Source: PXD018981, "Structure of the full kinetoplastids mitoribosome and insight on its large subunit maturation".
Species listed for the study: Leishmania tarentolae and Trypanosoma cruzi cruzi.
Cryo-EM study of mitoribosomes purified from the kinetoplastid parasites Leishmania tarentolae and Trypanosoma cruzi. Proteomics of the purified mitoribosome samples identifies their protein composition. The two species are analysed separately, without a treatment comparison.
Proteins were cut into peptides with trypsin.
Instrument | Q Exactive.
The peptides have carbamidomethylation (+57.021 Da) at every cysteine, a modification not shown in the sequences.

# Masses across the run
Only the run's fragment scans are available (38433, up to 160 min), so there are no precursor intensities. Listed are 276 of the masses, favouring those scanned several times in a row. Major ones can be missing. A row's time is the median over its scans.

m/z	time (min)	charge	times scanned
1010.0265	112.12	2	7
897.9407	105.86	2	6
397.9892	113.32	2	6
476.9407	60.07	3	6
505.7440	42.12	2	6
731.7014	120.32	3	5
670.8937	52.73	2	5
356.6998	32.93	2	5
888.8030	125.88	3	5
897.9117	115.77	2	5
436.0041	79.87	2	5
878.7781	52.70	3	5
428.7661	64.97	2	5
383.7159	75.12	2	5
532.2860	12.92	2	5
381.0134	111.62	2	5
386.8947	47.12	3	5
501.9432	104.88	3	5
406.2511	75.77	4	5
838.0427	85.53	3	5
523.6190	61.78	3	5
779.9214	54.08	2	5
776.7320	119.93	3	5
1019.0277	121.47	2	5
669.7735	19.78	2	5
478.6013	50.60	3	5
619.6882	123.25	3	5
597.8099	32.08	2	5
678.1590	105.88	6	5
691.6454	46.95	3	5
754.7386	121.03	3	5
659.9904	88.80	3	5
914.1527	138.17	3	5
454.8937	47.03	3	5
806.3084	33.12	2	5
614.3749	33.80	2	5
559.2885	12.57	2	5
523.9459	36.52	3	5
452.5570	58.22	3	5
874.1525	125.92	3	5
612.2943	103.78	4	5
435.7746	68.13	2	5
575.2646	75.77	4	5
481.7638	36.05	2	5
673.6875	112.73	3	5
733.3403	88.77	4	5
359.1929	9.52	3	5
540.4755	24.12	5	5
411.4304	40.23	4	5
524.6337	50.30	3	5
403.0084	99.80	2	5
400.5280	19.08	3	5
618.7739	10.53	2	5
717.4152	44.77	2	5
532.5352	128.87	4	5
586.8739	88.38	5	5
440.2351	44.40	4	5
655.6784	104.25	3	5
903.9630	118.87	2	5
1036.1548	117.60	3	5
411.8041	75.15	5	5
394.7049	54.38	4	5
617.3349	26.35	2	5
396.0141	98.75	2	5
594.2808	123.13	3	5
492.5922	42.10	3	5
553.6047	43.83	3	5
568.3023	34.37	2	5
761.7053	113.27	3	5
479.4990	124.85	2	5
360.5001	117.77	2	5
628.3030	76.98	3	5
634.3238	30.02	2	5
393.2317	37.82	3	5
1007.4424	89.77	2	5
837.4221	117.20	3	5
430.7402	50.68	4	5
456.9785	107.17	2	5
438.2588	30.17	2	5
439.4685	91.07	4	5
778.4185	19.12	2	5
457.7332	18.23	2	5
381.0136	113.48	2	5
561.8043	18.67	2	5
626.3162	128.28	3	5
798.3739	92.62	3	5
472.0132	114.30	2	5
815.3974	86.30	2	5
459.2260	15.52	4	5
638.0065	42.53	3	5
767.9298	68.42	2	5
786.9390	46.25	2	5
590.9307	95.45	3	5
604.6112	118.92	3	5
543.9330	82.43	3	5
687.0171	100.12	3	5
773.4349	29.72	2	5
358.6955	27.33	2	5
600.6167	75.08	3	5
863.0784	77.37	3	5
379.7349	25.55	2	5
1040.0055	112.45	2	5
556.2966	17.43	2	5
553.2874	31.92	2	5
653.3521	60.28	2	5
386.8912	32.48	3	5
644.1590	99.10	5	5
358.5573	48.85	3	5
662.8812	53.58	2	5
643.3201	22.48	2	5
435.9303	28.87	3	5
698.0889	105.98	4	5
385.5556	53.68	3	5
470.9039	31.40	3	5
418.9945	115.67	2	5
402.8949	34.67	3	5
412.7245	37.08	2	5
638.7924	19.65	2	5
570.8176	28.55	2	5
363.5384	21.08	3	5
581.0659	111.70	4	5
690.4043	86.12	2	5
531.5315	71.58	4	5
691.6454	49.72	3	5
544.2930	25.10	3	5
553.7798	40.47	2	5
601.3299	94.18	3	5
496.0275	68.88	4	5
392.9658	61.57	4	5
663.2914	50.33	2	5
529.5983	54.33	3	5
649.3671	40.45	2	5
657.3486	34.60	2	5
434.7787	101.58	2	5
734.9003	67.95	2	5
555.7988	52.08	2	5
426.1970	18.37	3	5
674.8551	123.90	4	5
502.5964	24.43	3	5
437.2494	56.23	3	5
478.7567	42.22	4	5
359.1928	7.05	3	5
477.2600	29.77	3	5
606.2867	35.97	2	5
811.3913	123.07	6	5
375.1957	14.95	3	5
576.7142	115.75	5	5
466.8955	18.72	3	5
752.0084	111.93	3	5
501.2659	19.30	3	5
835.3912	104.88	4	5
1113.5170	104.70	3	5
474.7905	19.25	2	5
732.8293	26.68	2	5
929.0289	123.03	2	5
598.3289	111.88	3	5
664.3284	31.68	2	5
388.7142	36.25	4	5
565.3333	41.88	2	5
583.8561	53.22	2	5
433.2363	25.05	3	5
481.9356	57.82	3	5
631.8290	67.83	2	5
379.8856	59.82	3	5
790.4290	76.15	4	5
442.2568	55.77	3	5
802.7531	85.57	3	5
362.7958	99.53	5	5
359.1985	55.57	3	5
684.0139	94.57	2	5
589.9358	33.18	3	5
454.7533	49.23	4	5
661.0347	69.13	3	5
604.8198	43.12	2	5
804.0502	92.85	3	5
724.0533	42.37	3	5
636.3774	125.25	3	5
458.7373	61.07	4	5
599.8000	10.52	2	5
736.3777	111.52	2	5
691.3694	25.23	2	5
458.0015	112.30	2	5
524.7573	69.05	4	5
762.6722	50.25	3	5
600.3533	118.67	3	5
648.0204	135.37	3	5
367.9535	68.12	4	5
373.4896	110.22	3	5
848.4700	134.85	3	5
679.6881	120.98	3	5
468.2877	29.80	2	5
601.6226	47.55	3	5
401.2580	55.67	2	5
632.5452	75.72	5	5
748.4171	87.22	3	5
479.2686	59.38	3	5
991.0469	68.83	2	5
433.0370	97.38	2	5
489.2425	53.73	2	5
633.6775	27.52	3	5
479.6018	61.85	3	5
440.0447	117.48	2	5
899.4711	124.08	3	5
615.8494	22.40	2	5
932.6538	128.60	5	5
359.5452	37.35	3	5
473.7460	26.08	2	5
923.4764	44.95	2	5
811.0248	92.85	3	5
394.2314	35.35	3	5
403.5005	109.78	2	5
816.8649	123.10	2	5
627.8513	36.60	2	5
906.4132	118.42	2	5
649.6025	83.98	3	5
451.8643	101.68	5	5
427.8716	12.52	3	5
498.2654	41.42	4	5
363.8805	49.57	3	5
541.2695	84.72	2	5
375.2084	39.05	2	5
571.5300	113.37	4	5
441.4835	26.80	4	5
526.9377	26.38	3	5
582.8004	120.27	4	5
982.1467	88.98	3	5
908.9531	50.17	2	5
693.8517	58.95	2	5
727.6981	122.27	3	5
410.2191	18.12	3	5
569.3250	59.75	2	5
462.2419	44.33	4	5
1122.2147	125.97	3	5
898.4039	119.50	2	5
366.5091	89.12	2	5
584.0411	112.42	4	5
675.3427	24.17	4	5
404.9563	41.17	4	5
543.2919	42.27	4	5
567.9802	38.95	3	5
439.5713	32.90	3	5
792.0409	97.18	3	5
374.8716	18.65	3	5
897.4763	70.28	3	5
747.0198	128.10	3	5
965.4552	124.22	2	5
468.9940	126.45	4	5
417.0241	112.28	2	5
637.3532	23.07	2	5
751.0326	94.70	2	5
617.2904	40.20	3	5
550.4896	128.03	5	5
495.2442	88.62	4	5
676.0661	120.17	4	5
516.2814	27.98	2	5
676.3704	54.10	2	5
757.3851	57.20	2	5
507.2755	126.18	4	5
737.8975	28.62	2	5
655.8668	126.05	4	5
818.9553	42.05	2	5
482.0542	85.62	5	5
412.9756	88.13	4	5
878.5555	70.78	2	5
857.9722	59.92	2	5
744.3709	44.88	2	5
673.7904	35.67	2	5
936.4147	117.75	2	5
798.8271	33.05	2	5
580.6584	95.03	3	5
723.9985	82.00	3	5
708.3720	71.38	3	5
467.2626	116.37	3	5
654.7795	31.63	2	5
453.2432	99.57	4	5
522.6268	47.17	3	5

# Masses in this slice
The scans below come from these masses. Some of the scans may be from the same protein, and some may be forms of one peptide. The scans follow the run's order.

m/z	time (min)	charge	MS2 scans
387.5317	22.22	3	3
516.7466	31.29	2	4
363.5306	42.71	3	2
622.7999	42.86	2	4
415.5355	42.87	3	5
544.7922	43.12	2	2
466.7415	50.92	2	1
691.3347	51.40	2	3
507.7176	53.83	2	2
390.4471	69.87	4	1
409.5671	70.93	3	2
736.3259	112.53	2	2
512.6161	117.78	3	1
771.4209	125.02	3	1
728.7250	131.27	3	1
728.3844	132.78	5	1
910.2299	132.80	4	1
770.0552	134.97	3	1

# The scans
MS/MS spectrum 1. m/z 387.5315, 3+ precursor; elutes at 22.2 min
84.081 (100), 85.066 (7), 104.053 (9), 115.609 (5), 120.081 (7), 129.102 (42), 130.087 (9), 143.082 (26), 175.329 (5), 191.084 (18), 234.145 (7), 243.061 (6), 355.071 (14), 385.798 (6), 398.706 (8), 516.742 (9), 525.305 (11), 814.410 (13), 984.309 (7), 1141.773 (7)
Ions assigned: 84.081 is immonium K-NH3; 104.053 is immonium M; 129.102 is y1-H2O; 130.087 is y1-NH3; 234.145 is y2; 398.706 is y7-H2O++; 516.742 is y9++; 525.305 is y4; 814.410 is y7
Top candidate: KSMGTMKYSK (confidence 0.90)

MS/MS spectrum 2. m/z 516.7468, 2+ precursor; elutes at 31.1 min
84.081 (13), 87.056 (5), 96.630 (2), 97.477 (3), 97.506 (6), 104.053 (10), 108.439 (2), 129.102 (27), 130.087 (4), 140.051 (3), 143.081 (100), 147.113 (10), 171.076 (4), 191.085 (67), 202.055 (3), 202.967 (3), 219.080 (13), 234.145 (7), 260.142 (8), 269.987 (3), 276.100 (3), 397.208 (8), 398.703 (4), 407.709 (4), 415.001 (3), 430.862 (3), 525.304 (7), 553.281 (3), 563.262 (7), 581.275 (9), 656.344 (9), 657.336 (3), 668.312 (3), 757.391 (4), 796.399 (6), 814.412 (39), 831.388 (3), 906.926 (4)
Against scan 1, the neutral mass is about 128.09 Da lighter. The peaks in common include that scan's y2, y4 and y7.
Ions assigned: 84.081 is immonium K-NH3; 104.053 is immonium M; 129.102 is y1-H2O; 130.087 is y1-NH3; 147.113 is y1; 191.085 is a2; 219.080 is b2; 234.145 is y2; 260.142 is internal MK; 276.100 is b3; 397.208 is y3; 398.703 is y7-H2O++; 407.709 is y7++; 525.304 is y4; 656.344 is y5; 757.391 is y6; 796.399 is y7-H2O; 814.412 is y7
Top candidate: SMGTMKYSK (confidence 0.99)

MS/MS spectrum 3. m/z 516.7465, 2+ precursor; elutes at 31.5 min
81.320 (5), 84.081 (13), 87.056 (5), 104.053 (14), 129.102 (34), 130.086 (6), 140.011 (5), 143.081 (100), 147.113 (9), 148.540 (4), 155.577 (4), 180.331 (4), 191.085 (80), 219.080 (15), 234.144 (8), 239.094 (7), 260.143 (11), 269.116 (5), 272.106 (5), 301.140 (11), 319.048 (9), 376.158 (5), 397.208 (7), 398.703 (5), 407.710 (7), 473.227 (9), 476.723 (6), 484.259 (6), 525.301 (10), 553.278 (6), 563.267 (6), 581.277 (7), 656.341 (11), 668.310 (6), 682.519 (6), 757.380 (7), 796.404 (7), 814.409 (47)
Same precursor as scan 2 and at about the same time. Recurring here: that scan's y1, y2, y3, y4, y5, y6, y7 and y7++.
Ions assigned: 84.081 is immonium K-NH3; 104.053 is immonium M; 129.102 is y1-H2O; 130.086 is y1-NH3; 147.113 is y1; 191.085 is a2; 219.080 is b2; 234.144 is y2; 260.143 is internal MK; 397.208 is y3; 398.703 is y7-H2O++; 407.710 is y7++; 473.227 is y8++; 525.301 is y4; 656.341 is y5; 757.380 is y6; 796.404 is y7-H2O; 814.409 is y7
Top candidate: SMGTMKYSK (confidence 0.99)

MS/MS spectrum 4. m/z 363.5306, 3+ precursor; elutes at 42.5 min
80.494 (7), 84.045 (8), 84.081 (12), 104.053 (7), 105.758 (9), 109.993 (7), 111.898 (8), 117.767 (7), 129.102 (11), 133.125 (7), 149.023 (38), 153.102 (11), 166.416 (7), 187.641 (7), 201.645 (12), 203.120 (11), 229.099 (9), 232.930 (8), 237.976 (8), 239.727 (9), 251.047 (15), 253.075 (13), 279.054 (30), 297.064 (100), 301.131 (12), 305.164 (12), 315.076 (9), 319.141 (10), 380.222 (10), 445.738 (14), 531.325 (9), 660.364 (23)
Ions assigned: 84.045 is immonium E-H2O; 84.081 is immonium K-NH3; 104.053 is immonium M; 201.645 is y3++; 380.222 is y6++; 445.738 is y7++; 531.325 is y4; 660.364 is y5
Top candidate: TPMVEEVKR (confidence 0.99)

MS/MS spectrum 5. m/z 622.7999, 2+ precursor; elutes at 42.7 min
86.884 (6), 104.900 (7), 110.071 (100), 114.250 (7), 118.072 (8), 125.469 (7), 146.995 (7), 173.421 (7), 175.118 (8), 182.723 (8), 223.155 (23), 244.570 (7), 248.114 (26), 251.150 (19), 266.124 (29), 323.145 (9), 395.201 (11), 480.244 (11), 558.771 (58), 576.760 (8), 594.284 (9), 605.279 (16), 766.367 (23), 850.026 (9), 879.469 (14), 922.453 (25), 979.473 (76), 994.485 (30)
Ions assigned: 110.071 is immonium H; 175.118 is y1; 248.114 is b3-H2O; 266.124 is b3; 323.145 is b4; 395.201 is y3; 558.771 is y10++; 594.284 is y11++; 766.367 is y6; 922.453 is y8; 979.473 is y9
Top candidate: GAHGGVSHFYGR (confidence 0.99)

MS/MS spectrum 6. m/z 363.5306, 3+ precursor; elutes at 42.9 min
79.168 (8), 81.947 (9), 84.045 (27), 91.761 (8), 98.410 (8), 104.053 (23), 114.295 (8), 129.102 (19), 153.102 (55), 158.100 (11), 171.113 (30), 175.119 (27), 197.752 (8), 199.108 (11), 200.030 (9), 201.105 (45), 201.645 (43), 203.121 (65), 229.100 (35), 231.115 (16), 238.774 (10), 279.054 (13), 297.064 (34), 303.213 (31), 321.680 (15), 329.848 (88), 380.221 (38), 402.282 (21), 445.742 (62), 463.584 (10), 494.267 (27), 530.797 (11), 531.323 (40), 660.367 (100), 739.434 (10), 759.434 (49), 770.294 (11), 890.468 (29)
Same precursor as scan 4 and at about the same time. The peaks in common include that scan's y3++, y4, y5, y6++ and y7++.
Ions assigned: 84.045 is immonium E-H2O; 104.053 is immonium M; 171.113 is a2; 175.119 is y1; 199.108 is b2; 201.105 is internal PM-CO; 201.645 is y3++; 203.121 is internal MV-CO; 229.100 is internal PM; 231.115 is internal MV; 303.213 is y2; 321.680 is y5-H2O++; 329.848 is y8+++; 380.221 is y6++; 402.282 is y3; 445.742 is y7++; 494.267 is y8++; 531.323 is y4; 660.367 is y5; 759.434 is y6; 890.468 is y7
Top candidate: TPMVEEVKR (confidence 0.99)

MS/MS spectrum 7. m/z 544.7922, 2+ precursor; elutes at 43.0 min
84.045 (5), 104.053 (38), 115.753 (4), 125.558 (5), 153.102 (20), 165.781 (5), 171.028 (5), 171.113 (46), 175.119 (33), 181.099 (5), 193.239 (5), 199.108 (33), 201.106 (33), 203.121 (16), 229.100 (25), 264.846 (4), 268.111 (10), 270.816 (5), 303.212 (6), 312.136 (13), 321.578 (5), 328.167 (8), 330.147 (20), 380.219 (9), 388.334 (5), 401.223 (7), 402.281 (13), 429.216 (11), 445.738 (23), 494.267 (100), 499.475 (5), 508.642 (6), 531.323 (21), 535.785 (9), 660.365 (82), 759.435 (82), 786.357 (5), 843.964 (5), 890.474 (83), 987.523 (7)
Same neutral mass as scan 4, in a different charge state and at about the same time. Recurring here: that scan's y4, y5, y6++ and y7++.
Ions assigned: 84.045 is immonium E-H2O; 104.053 is immonium M; 171.113 is a2; 175.119 is y1; 181.099 is b2-H2O; 199.108 is b2; 201.106 is internal PM-CO; 229.100 is internal PM; 303.212 is y2; 312.136 is b3-H2O; 328.167 is internal PMV; 330.147 is b3; 380.219 is y6++; 401.223 is a4; 402.281 is y3; 429.216 is b4; 445.738 is y7++; 494.267 is y8++; 531.323 is y4; 535.785 is p-H2O++; 660.365 is y5; 759.435 is y6; 890.474 is y7; 987.523 is y8
Top candidate: TPMVEEVKR (confidence 0.99)

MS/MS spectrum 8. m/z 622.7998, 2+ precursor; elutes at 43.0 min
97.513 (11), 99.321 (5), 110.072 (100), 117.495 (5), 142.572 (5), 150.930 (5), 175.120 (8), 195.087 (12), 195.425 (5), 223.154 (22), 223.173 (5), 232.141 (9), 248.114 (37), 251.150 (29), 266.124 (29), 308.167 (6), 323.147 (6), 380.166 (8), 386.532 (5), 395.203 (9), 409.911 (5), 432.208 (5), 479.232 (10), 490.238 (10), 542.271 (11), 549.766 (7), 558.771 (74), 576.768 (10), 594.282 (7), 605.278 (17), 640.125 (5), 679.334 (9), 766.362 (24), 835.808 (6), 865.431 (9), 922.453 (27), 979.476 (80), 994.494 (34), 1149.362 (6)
The same precursor as scan 5 and at about the same time. The peaks in common include scan 5's b4, y1, y3, y6, y8, y9, y10++ and y11++.
Ions assigned: 110.072 is immonium H; 175.120 is y1; 195.087 is internal HG; 232.141 is y2; 248.114 is b3-H2O; 266.124 is b3; 323.147 is b4; 380.166 is b5; 395.203 is y3; 479.232 is b6; 490.238 is y9++; 542.271 is y4; 549.766 is y10-H2O++; 558.771 is y10++; 594.282 is y11++; 679.334 is y5; 766.362 is y6; 865.431 is y7; 922.453 is y8; 979.476 is y9
Top candidate: GAHGGVSHFYGR (confidence 0.99)

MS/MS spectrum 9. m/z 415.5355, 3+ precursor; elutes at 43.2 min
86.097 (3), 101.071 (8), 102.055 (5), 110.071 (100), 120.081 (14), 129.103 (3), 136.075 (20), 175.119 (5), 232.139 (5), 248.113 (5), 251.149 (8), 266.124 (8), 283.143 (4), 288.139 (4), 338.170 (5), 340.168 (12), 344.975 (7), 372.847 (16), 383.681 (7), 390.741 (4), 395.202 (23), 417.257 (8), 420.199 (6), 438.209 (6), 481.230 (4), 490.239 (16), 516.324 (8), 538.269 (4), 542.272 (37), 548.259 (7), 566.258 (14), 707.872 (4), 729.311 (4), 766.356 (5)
Same neutral mass as scan 8, in a different charge state and at about the same time. Shared peaks include scan 8's b3, y1, y2, y3, y4, y6 and y9++.
Ions assigned: 101.071 is a2; 110.071 is immonium H; 120.081 is immonium F; 136.075 is immonium Y; 175.119 is y1; 232.139 is y2; 248.113 is b3-H2O; 266.124 is b3; 340.168 is y5++; 372.847 is y10+++; 383.681 is y6++; 395.202 is y3; 481.230 is y9-H2O++; 490.239 is y9++; 538.269 is a7; 542.272 is y4; 548.259 is b7-H2O; 566.258 is b7; 766.356 is y6
Top candidate: GAHGGVSHFYGR (confidence 0.99)

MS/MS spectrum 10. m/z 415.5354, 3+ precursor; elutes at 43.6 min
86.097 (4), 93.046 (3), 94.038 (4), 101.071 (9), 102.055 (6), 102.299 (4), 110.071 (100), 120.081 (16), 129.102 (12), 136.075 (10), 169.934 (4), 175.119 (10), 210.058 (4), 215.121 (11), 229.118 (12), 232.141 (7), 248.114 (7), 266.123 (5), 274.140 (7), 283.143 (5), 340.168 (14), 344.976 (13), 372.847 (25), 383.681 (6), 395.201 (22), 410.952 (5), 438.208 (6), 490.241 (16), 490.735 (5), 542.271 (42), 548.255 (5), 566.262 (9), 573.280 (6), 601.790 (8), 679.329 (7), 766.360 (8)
The same precursor as scan 9 and at about the same time. Recurring here: scan 9's y2, y3, y4, y5++, y6, y6++, y9++ and y10+++.
Ions assigned: 101.071 is a2; 110.071 is immonium H; 120.081 is immonium F; 136.075 is immonium Y; 175.119 is y1; 232.141 is y2; 248.114 is b3-H2O; 266.123 is b3; 340.168 is y5++; 372.847 is y10+++; 383.681 is y6++; 395.201 is y3; 490.241 is y9++; 542.271 is y4; 548.255 is b7-H2O; 566.262 is b7; 679.329 is y5; 766.360 is y6
Top candidate: GAHGGVSHFYGR (confidence 0.99)

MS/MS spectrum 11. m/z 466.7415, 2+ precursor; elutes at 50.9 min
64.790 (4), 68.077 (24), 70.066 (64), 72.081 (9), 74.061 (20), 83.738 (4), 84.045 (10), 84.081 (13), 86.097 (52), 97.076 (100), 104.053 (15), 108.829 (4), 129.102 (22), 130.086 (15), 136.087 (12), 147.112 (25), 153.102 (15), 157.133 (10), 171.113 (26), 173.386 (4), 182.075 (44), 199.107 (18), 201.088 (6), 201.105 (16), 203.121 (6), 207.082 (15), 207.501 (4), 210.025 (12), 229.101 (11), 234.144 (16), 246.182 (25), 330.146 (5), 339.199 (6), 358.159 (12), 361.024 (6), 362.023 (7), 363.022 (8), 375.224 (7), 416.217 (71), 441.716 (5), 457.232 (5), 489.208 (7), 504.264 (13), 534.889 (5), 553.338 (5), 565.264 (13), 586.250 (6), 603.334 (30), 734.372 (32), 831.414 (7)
Compared with scan 7, the neutral mass is about 156.10 Da lighter. Shared peaks include scan 7's b2 and b3. Moved by the same mass: scan 7's y2 to 147.112 (y1 here), y3 to 246.182 (y2 here), y4 to 375.224 (y3 here), y5 to 504.264 (y4 here), y6 to 603.334 (y5 here).
Ions assigned: 70.066 is immonium P; 72.081 is immonium V; 74.061 is a1; 84.045 is immonium E-H2O; 84.081 is immonium K-NH3; 104.053 is immonium M; 129.102 is y1-H2O; 130.086 is y1-NH3; 147.112 is y1; 171.113 is a2; 199.107 is b2; 201.105 is internal PM-CO; 229.101 is internal PM; 246.182 is y2; 330.146 is b3; 358.159 is internal VEE; 375.224 is y3; 416.217 is y7++; 457.232 is internal VEEV; 504.264 is y4; 586.250 is internal PMVEE; 603.334 is y5; 734.372 is y6
Top candidate: TPMVEEVK (confidence 0.99)

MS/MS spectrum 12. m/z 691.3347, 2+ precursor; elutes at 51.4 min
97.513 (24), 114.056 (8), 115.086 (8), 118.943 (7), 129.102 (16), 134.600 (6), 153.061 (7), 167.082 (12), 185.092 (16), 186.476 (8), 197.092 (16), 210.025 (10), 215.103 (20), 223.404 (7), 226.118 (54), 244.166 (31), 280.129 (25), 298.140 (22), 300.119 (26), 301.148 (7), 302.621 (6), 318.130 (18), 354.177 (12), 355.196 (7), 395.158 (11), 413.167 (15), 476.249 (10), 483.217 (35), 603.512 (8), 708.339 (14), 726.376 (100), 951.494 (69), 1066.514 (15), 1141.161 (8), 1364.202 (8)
Ions assigned: 114.056 is b1; 129.102 is y1-H2O; 197.092 is b2-H2O; 215.103 is b2; 226.118 is internal PQ; 244.166 is y2; 298.140 is b3-H2O; 300.119 is internal TTD-H2O; 318.130 is internal TTD; 354.177 is internal QPQ; 355.196 is y3-H2O; 413.167 is b4-H2O; 476.249 is y8++; 483.217 is internal PQQE; 726.376 is y6; 951.494 is y8; 1066.514 is y9
Top candidate: [Acetyl]-ATTDPQPQQEPK (confidence 0.99)

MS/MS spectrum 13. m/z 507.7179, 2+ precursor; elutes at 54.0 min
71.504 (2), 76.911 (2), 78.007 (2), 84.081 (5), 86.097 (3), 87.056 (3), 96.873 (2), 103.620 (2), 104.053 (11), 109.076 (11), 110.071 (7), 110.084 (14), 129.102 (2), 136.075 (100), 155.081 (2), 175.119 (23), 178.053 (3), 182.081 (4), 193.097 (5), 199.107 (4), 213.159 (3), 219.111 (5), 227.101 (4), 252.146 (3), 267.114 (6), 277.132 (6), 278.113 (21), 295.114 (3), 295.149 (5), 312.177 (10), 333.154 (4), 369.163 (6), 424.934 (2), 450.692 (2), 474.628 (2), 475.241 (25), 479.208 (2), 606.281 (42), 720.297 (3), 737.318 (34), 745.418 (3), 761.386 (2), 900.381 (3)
Ions assigned: 87.056 is a2; 104.053 is immonium M; 110.071 is immonium H; 136.075 is immonium Y; 175.119 is y1; 278.113 is b3; 295.149 is y2-NH3; 312.177 is y2; 369.163 is y5++; 450.692 is y6++; 475.241 is y3; 479.208 is y7++; 606.281 is y4; 720.297 is y5-NH3; 737.318 is y5; 900.381 is y6
Top candidate: GGYMMYHR (confidence 0.99)

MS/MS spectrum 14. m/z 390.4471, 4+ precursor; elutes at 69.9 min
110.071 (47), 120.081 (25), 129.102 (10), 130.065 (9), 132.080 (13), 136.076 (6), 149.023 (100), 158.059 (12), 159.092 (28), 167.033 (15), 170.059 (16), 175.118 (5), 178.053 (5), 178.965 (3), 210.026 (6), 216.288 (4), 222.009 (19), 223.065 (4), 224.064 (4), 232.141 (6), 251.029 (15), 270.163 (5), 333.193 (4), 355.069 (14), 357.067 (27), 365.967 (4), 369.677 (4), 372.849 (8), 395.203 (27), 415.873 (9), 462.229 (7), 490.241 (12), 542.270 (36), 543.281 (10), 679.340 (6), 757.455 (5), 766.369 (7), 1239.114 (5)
Against scan 5, the neutral mass is about 314.17 Da heavier. The peaks in common include that scan's y1, y3 and y6.
Ions assigned: 110.071 is immonium H; 120.081 is immonium F; 136.076 is immonium Y; 159.092 is immonium W; 175.118 is y1; 232.141 is y2; 372.849 is y10+++; 395.203 is y3; 462.229 is b13+++; 490.241 is y9++; 542.270 is y4; 679.340 is y5; 766.369 is y6
Top candidate: WKGAHGGVSHFYGR (confidence 0.99)

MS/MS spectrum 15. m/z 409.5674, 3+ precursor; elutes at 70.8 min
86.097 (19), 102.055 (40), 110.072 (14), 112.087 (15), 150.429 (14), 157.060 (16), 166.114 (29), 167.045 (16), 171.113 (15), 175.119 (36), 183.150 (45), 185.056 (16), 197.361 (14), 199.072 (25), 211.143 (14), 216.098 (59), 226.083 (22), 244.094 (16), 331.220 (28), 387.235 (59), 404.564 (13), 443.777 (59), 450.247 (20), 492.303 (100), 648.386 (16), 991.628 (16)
Ions assigned: 86.097 is immonium L/I; 102.055 is immonium E; 112.087 is immonium R-NH3; 166.114 is y2++; 175.119 is y1; 183.150 is internal PI-CO; 211.143 is internal PI; 216.098 is a2; 226.083 is b2-H2O; 244.094 is b2; 331.220 is y2; 387.235 is y6++; 443.777 is y7++; 492.303 is y8++
Top candidate: NEPITLIDRR (confidence 0.99)

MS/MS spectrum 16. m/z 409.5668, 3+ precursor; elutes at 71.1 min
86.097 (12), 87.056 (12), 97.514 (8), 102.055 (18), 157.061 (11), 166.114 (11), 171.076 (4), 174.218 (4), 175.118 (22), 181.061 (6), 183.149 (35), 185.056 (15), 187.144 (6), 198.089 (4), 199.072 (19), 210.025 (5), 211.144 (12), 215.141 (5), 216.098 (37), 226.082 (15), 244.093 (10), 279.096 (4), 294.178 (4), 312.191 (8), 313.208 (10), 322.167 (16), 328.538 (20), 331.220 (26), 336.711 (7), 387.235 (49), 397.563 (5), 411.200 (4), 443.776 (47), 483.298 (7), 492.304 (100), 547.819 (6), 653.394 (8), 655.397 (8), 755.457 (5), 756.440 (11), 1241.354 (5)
Same precursor as scan 15 and at about the same time. Shared peaks include that scan's b2, y1, y2, y2++, y6++, y7++ and y8++.
Ions assigned: 86.097 is immonium L/I; 87.056 is a1; 102.055 is immonium E; 166.114 is y2++; 175.118 is y1; 183.149 is internal PI-CO; 187.144 is internal IT-CO; 211.144 is internal PI; 215.141 is internal IT; 216.098 is a2; 226.082 is b2-H2O; 244.093 is b2; 312.191 is internal PIT; 313.208 is y2-H2O; 328.538 is y8+++; 331.220 is y2; 336.711 is y5++; 387.235 is y6++; 443.776 is y7++; 483.298 is y8-H2O++; 492.304 is y8++; 547.819 is y9-H2O++; 755.457 is y6-H2O; 756.440 is y6-NH3
Top candidate: NEPITLIDRR (confidence 0.99)

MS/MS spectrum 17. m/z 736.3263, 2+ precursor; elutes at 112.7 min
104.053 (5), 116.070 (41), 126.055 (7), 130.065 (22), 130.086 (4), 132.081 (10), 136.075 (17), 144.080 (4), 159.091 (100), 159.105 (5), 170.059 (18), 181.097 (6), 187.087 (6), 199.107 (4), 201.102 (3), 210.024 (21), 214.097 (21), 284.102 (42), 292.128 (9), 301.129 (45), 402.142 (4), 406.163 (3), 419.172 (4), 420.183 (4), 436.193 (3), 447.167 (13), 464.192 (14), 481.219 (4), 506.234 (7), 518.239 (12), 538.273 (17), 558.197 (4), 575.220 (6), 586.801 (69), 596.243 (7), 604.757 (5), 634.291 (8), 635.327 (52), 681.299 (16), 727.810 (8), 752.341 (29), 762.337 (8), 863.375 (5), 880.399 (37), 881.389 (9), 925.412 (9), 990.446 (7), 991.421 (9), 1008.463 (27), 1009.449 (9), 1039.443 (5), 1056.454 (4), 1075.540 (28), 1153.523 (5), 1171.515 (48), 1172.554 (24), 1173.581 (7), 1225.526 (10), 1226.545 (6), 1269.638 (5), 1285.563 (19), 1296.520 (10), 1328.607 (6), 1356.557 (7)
Ions assigned: 130.086 is y1-NH3; 136.075 is immonium Y; 159.091 is immonium W; 284.102 is b2-NH3; 301.129 is b2; 634.291 is y11-H2O++; 727.810 is p-NH3++; 990.446 is b8; 1153.523 is y10-H2O; 1171.515 is y10; 1285.563 is y11
Top candidate: WNGLKACCDGYK (confidence 0.90)

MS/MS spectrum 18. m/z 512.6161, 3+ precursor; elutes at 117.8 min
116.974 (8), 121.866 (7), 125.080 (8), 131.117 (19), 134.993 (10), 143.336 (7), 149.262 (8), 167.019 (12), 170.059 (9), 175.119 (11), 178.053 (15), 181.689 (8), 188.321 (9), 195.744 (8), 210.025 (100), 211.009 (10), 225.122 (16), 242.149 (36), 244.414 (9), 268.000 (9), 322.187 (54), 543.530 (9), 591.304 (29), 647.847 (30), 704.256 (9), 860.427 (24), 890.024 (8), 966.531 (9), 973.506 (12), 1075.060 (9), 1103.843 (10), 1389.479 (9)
Ions assigned: 175.119 is y1; 225.122 is b2-NH3; 242.149 is b2; 322.187 is y2; 591.304 is y10++; 647.847 is y11++
Top candidate: LQLPSGVFTRDFR (confidence 0.90)

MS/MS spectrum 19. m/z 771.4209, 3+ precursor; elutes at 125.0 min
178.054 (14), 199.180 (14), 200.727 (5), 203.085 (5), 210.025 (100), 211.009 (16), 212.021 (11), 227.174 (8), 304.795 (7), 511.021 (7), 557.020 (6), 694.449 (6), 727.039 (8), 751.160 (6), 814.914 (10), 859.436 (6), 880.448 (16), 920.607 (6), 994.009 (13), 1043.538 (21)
Ions assigned: 199.180 is a2; 227.174 is b2; 814.914 is y13++; 859.436 is y7-NH3; 880.448 is y14++; 994.009 is y16++; 1043.538 is y17++
Top candidate: IIVNLMQEPLREEMALERK (confidence 0.60)

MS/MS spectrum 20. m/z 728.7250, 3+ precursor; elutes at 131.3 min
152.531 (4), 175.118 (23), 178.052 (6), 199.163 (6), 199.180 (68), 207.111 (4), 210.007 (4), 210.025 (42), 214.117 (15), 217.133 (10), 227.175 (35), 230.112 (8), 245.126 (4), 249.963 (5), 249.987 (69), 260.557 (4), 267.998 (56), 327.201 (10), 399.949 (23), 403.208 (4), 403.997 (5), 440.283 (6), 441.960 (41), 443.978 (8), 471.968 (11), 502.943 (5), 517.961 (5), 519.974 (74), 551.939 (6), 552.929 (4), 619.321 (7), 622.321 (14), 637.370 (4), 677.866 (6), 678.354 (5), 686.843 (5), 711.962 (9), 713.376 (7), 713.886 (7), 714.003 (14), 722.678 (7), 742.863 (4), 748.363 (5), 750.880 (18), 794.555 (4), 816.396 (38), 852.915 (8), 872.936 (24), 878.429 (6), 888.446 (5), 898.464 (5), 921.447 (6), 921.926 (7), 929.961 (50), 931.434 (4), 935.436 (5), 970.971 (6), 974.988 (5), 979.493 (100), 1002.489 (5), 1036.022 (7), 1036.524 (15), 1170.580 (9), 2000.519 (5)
Ions assigned: 175.118 is y1; 199.180 is a2; 214.117 is internal VN; 227.175 is b2; 327.201 is internal IVN; 440.283 is b4; 619.321 is y5; 622.321 is y10++; 686.843 is y11++; 748.363 is y6; 750.880 is y12++; 816.396 is y13++; 872.936 is y14++; 921.447 is y15-NH3++; 929.961 is y15++; 970.971 is y16-NH3++; 979.493 is y16++; 1036.022 is y17++; 1036.524 is y17++ 13C
Top candidate: IIVNLMQEPLREEMALER (confidence 0.99)
Probably mixed in: ANTPANWLWMPR [z=2] - 403.208 is y3; 888.446 is y6; 1002.489 is y7; 1170.580 is y9

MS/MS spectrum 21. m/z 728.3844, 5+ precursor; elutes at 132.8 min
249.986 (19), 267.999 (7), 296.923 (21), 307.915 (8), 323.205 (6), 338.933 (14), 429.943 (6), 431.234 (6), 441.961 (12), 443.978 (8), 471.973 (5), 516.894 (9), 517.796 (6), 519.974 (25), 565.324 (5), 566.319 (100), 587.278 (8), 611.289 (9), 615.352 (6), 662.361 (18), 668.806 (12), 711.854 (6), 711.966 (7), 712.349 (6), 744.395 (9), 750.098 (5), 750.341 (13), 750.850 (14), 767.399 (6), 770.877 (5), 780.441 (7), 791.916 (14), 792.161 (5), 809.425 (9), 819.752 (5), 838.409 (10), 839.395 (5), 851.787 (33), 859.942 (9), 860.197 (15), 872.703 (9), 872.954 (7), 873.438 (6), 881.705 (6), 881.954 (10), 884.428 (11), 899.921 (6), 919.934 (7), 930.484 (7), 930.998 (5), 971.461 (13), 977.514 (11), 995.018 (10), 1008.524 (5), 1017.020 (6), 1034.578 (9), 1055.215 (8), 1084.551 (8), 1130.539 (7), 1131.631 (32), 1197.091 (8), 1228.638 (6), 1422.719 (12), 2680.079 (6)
Ions assigned: 323.205 is internal PPK; 517.796 is y9++; 566.319 is y10++; 611.289 is internal PHFSAA; 662.361 is y6; 780.441 is y14++; 809.425 is y7; 851.787 is y22+++; 930.484 is y16++; 995.018 is y17++; 1034.578 is y9; 1055.215 is y28+++; 1084.551 is b11; 1131.631 is y10; 1228.638 is y21++
Top candidate: LSTATPHFSAAPPELKEWNISLDPPKFPVGFSR selected as M+1 (confidence 0.90)

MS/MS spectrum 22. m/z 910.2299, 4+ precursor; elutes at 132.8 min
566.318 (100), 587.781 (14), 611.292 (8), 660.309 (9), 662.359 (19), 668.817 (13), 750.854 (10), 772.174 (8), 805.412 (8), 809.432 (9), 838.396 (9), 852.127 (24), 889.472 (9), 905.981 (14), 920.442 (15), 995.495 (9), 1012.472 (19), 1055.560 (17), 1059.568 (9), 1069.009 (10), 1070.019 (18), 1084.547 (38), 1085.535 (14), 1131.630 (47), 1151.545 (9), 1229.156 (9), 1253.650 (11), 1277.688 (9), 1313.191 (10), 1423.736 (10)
Ions assigned: 566.318 is y10++; 611.292 is internal PHFSAA; 662.359 is y6; 809.432 is y7; 889.472 is b17++; 995.495 is b10-H2O; 1084.547 is b11; 1131.630 is y10; 1253.650 is b23++
Top candidate: LSTATPHFSAAPPELKEWNISLDPPKFPVGFSR selected as M+1 (confidence 0.55)

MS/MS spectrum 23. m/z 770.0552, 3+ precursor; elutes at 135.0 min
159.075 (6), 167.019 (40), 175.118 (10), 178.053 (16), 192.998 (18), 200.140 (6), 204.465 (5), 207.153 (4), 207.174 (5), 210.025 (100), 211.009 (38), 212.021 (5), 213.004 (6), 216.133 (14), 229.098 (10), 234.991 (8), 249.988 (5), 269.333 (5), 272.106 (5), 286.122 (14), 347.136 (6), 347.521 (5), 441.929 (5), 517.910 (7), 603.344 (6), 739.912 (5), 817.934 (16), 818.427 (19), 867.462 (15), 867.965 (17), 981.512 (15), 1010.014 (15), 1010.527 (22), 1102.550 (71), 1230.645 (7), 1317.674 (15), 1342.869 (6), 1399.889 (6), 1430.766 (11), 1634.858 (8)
Ions assigned: 159.075 is b2; 175.118 is y1; 272.106 is b3-H2O; 286.122 is internal MGP; 347.136 is b4; 603.344 is y5; 817.934 is y14++; 867.462 is y15++; 867.965 is y15++ 13C; 981.512 is y17++; 1010.014 is y18++; 1102.550 is y9; 1230.645 is y10; 1317.674 is y11; 1430.766 is y12; 1634.858 is y14
Top candidate: ASMGPMVGFLSKPESWSELVR (confidence 0.99)

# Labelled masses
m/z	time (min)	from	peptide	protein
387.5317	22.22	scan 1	KSMGTMKYSK	Uncharacterized protein (A0A2V2VP10)
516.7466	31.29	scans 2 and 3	SMGTMKYSK	Uncharacterized protein (A0A2V2VP10)
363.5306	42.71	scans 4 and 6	TPMVEEVKR	Uncharacterized protein (A0A2V2VP10)
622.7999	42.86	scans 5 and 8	GAHGGVSHFYGR	Uncharacterized protein (A0A2V2VP10)
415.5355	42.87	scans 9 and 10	GAHGGVSHFYGR	Uncharacterized protein (A0A2V2VP10)
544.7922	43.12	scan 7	TPMVEEVKR	Uncharacterized protein (A0A2V2VP10)
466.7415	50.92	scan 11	TPMVEEVK	Uncharacterized protein (A0A2V2VP10)
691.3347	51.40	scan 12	[Acetyl]-ATTDPQPQQEPK	DUF4139 domain-containing protein (A0A2V2V7W3)
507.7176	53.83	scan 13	GGYMMYHR	Uncharacterized protein (A0A2V2VP10)
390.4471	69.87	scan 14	WKGAHGGVSHFYGR	Uncharacterized protein (A0A2V2VP10)
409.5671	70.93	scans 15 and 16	NEPITLIDRR	Uncharacterized protein (A0A2V2VP10)
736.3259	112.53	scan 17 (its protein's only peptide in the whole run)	WNGLKACCDGYK	Putative beta galactofuranosyl glycosyltransferase (A0A2V2WFT2) (rests on one peptide)
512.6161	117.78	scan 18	LQLPSGVFTRDFR	DUF4139 domain-containing protein (A0A2V2V7W3)
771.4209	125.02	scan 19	IIVNLMQEPLREEMALERK (uncertain)	Uncharacterized protein (A0A2V2WBT2), if the peptide is right
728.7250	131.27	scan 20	IIVNLMQEPLREEMALER	Uncharacterized protein (A0A2V2WBT2)
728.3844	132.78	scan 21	LSTATPHFSAAPPELKEWNISLDPPKFPVGFSR selected as M+1	DUF4139 domain-containing protein (A0A2V2V7W3)
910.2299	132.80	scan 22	LSTATPHFSAAPPELKEWNISLDPPKFPVGFSR selected as M+1 (uncertain)	DUF4139 domain-containing protein (A0A2V2V7W3), if the peptide is right
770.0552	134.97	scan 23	ASMGPMVGFLSKPESWSELVR	DUF4139 domain-containing protein (A0A2V2V7W3)

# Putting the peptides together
- Scans 1, 2, 3, 4, 5, 6, 7, 8, 9, 10, 11, 13, 14, 15 and 16: 8 peptides of Uncharacterized protein (C3747_247g25, A0A2V2VP10, Trypanosoma cruzi). These scans cover residues 10-60 of its 193 residues.
- Scans 12, 18, 21 and 23: 4 peptides of DUF4139 domain-containing protein (C4B63_42g67, A0A2V2V7W3, Trypanosoma cruzi). These scans cover residues 2-13, 148-168, 282-314 and 540-552 of its 572 residues. Scan 22 may belong here too.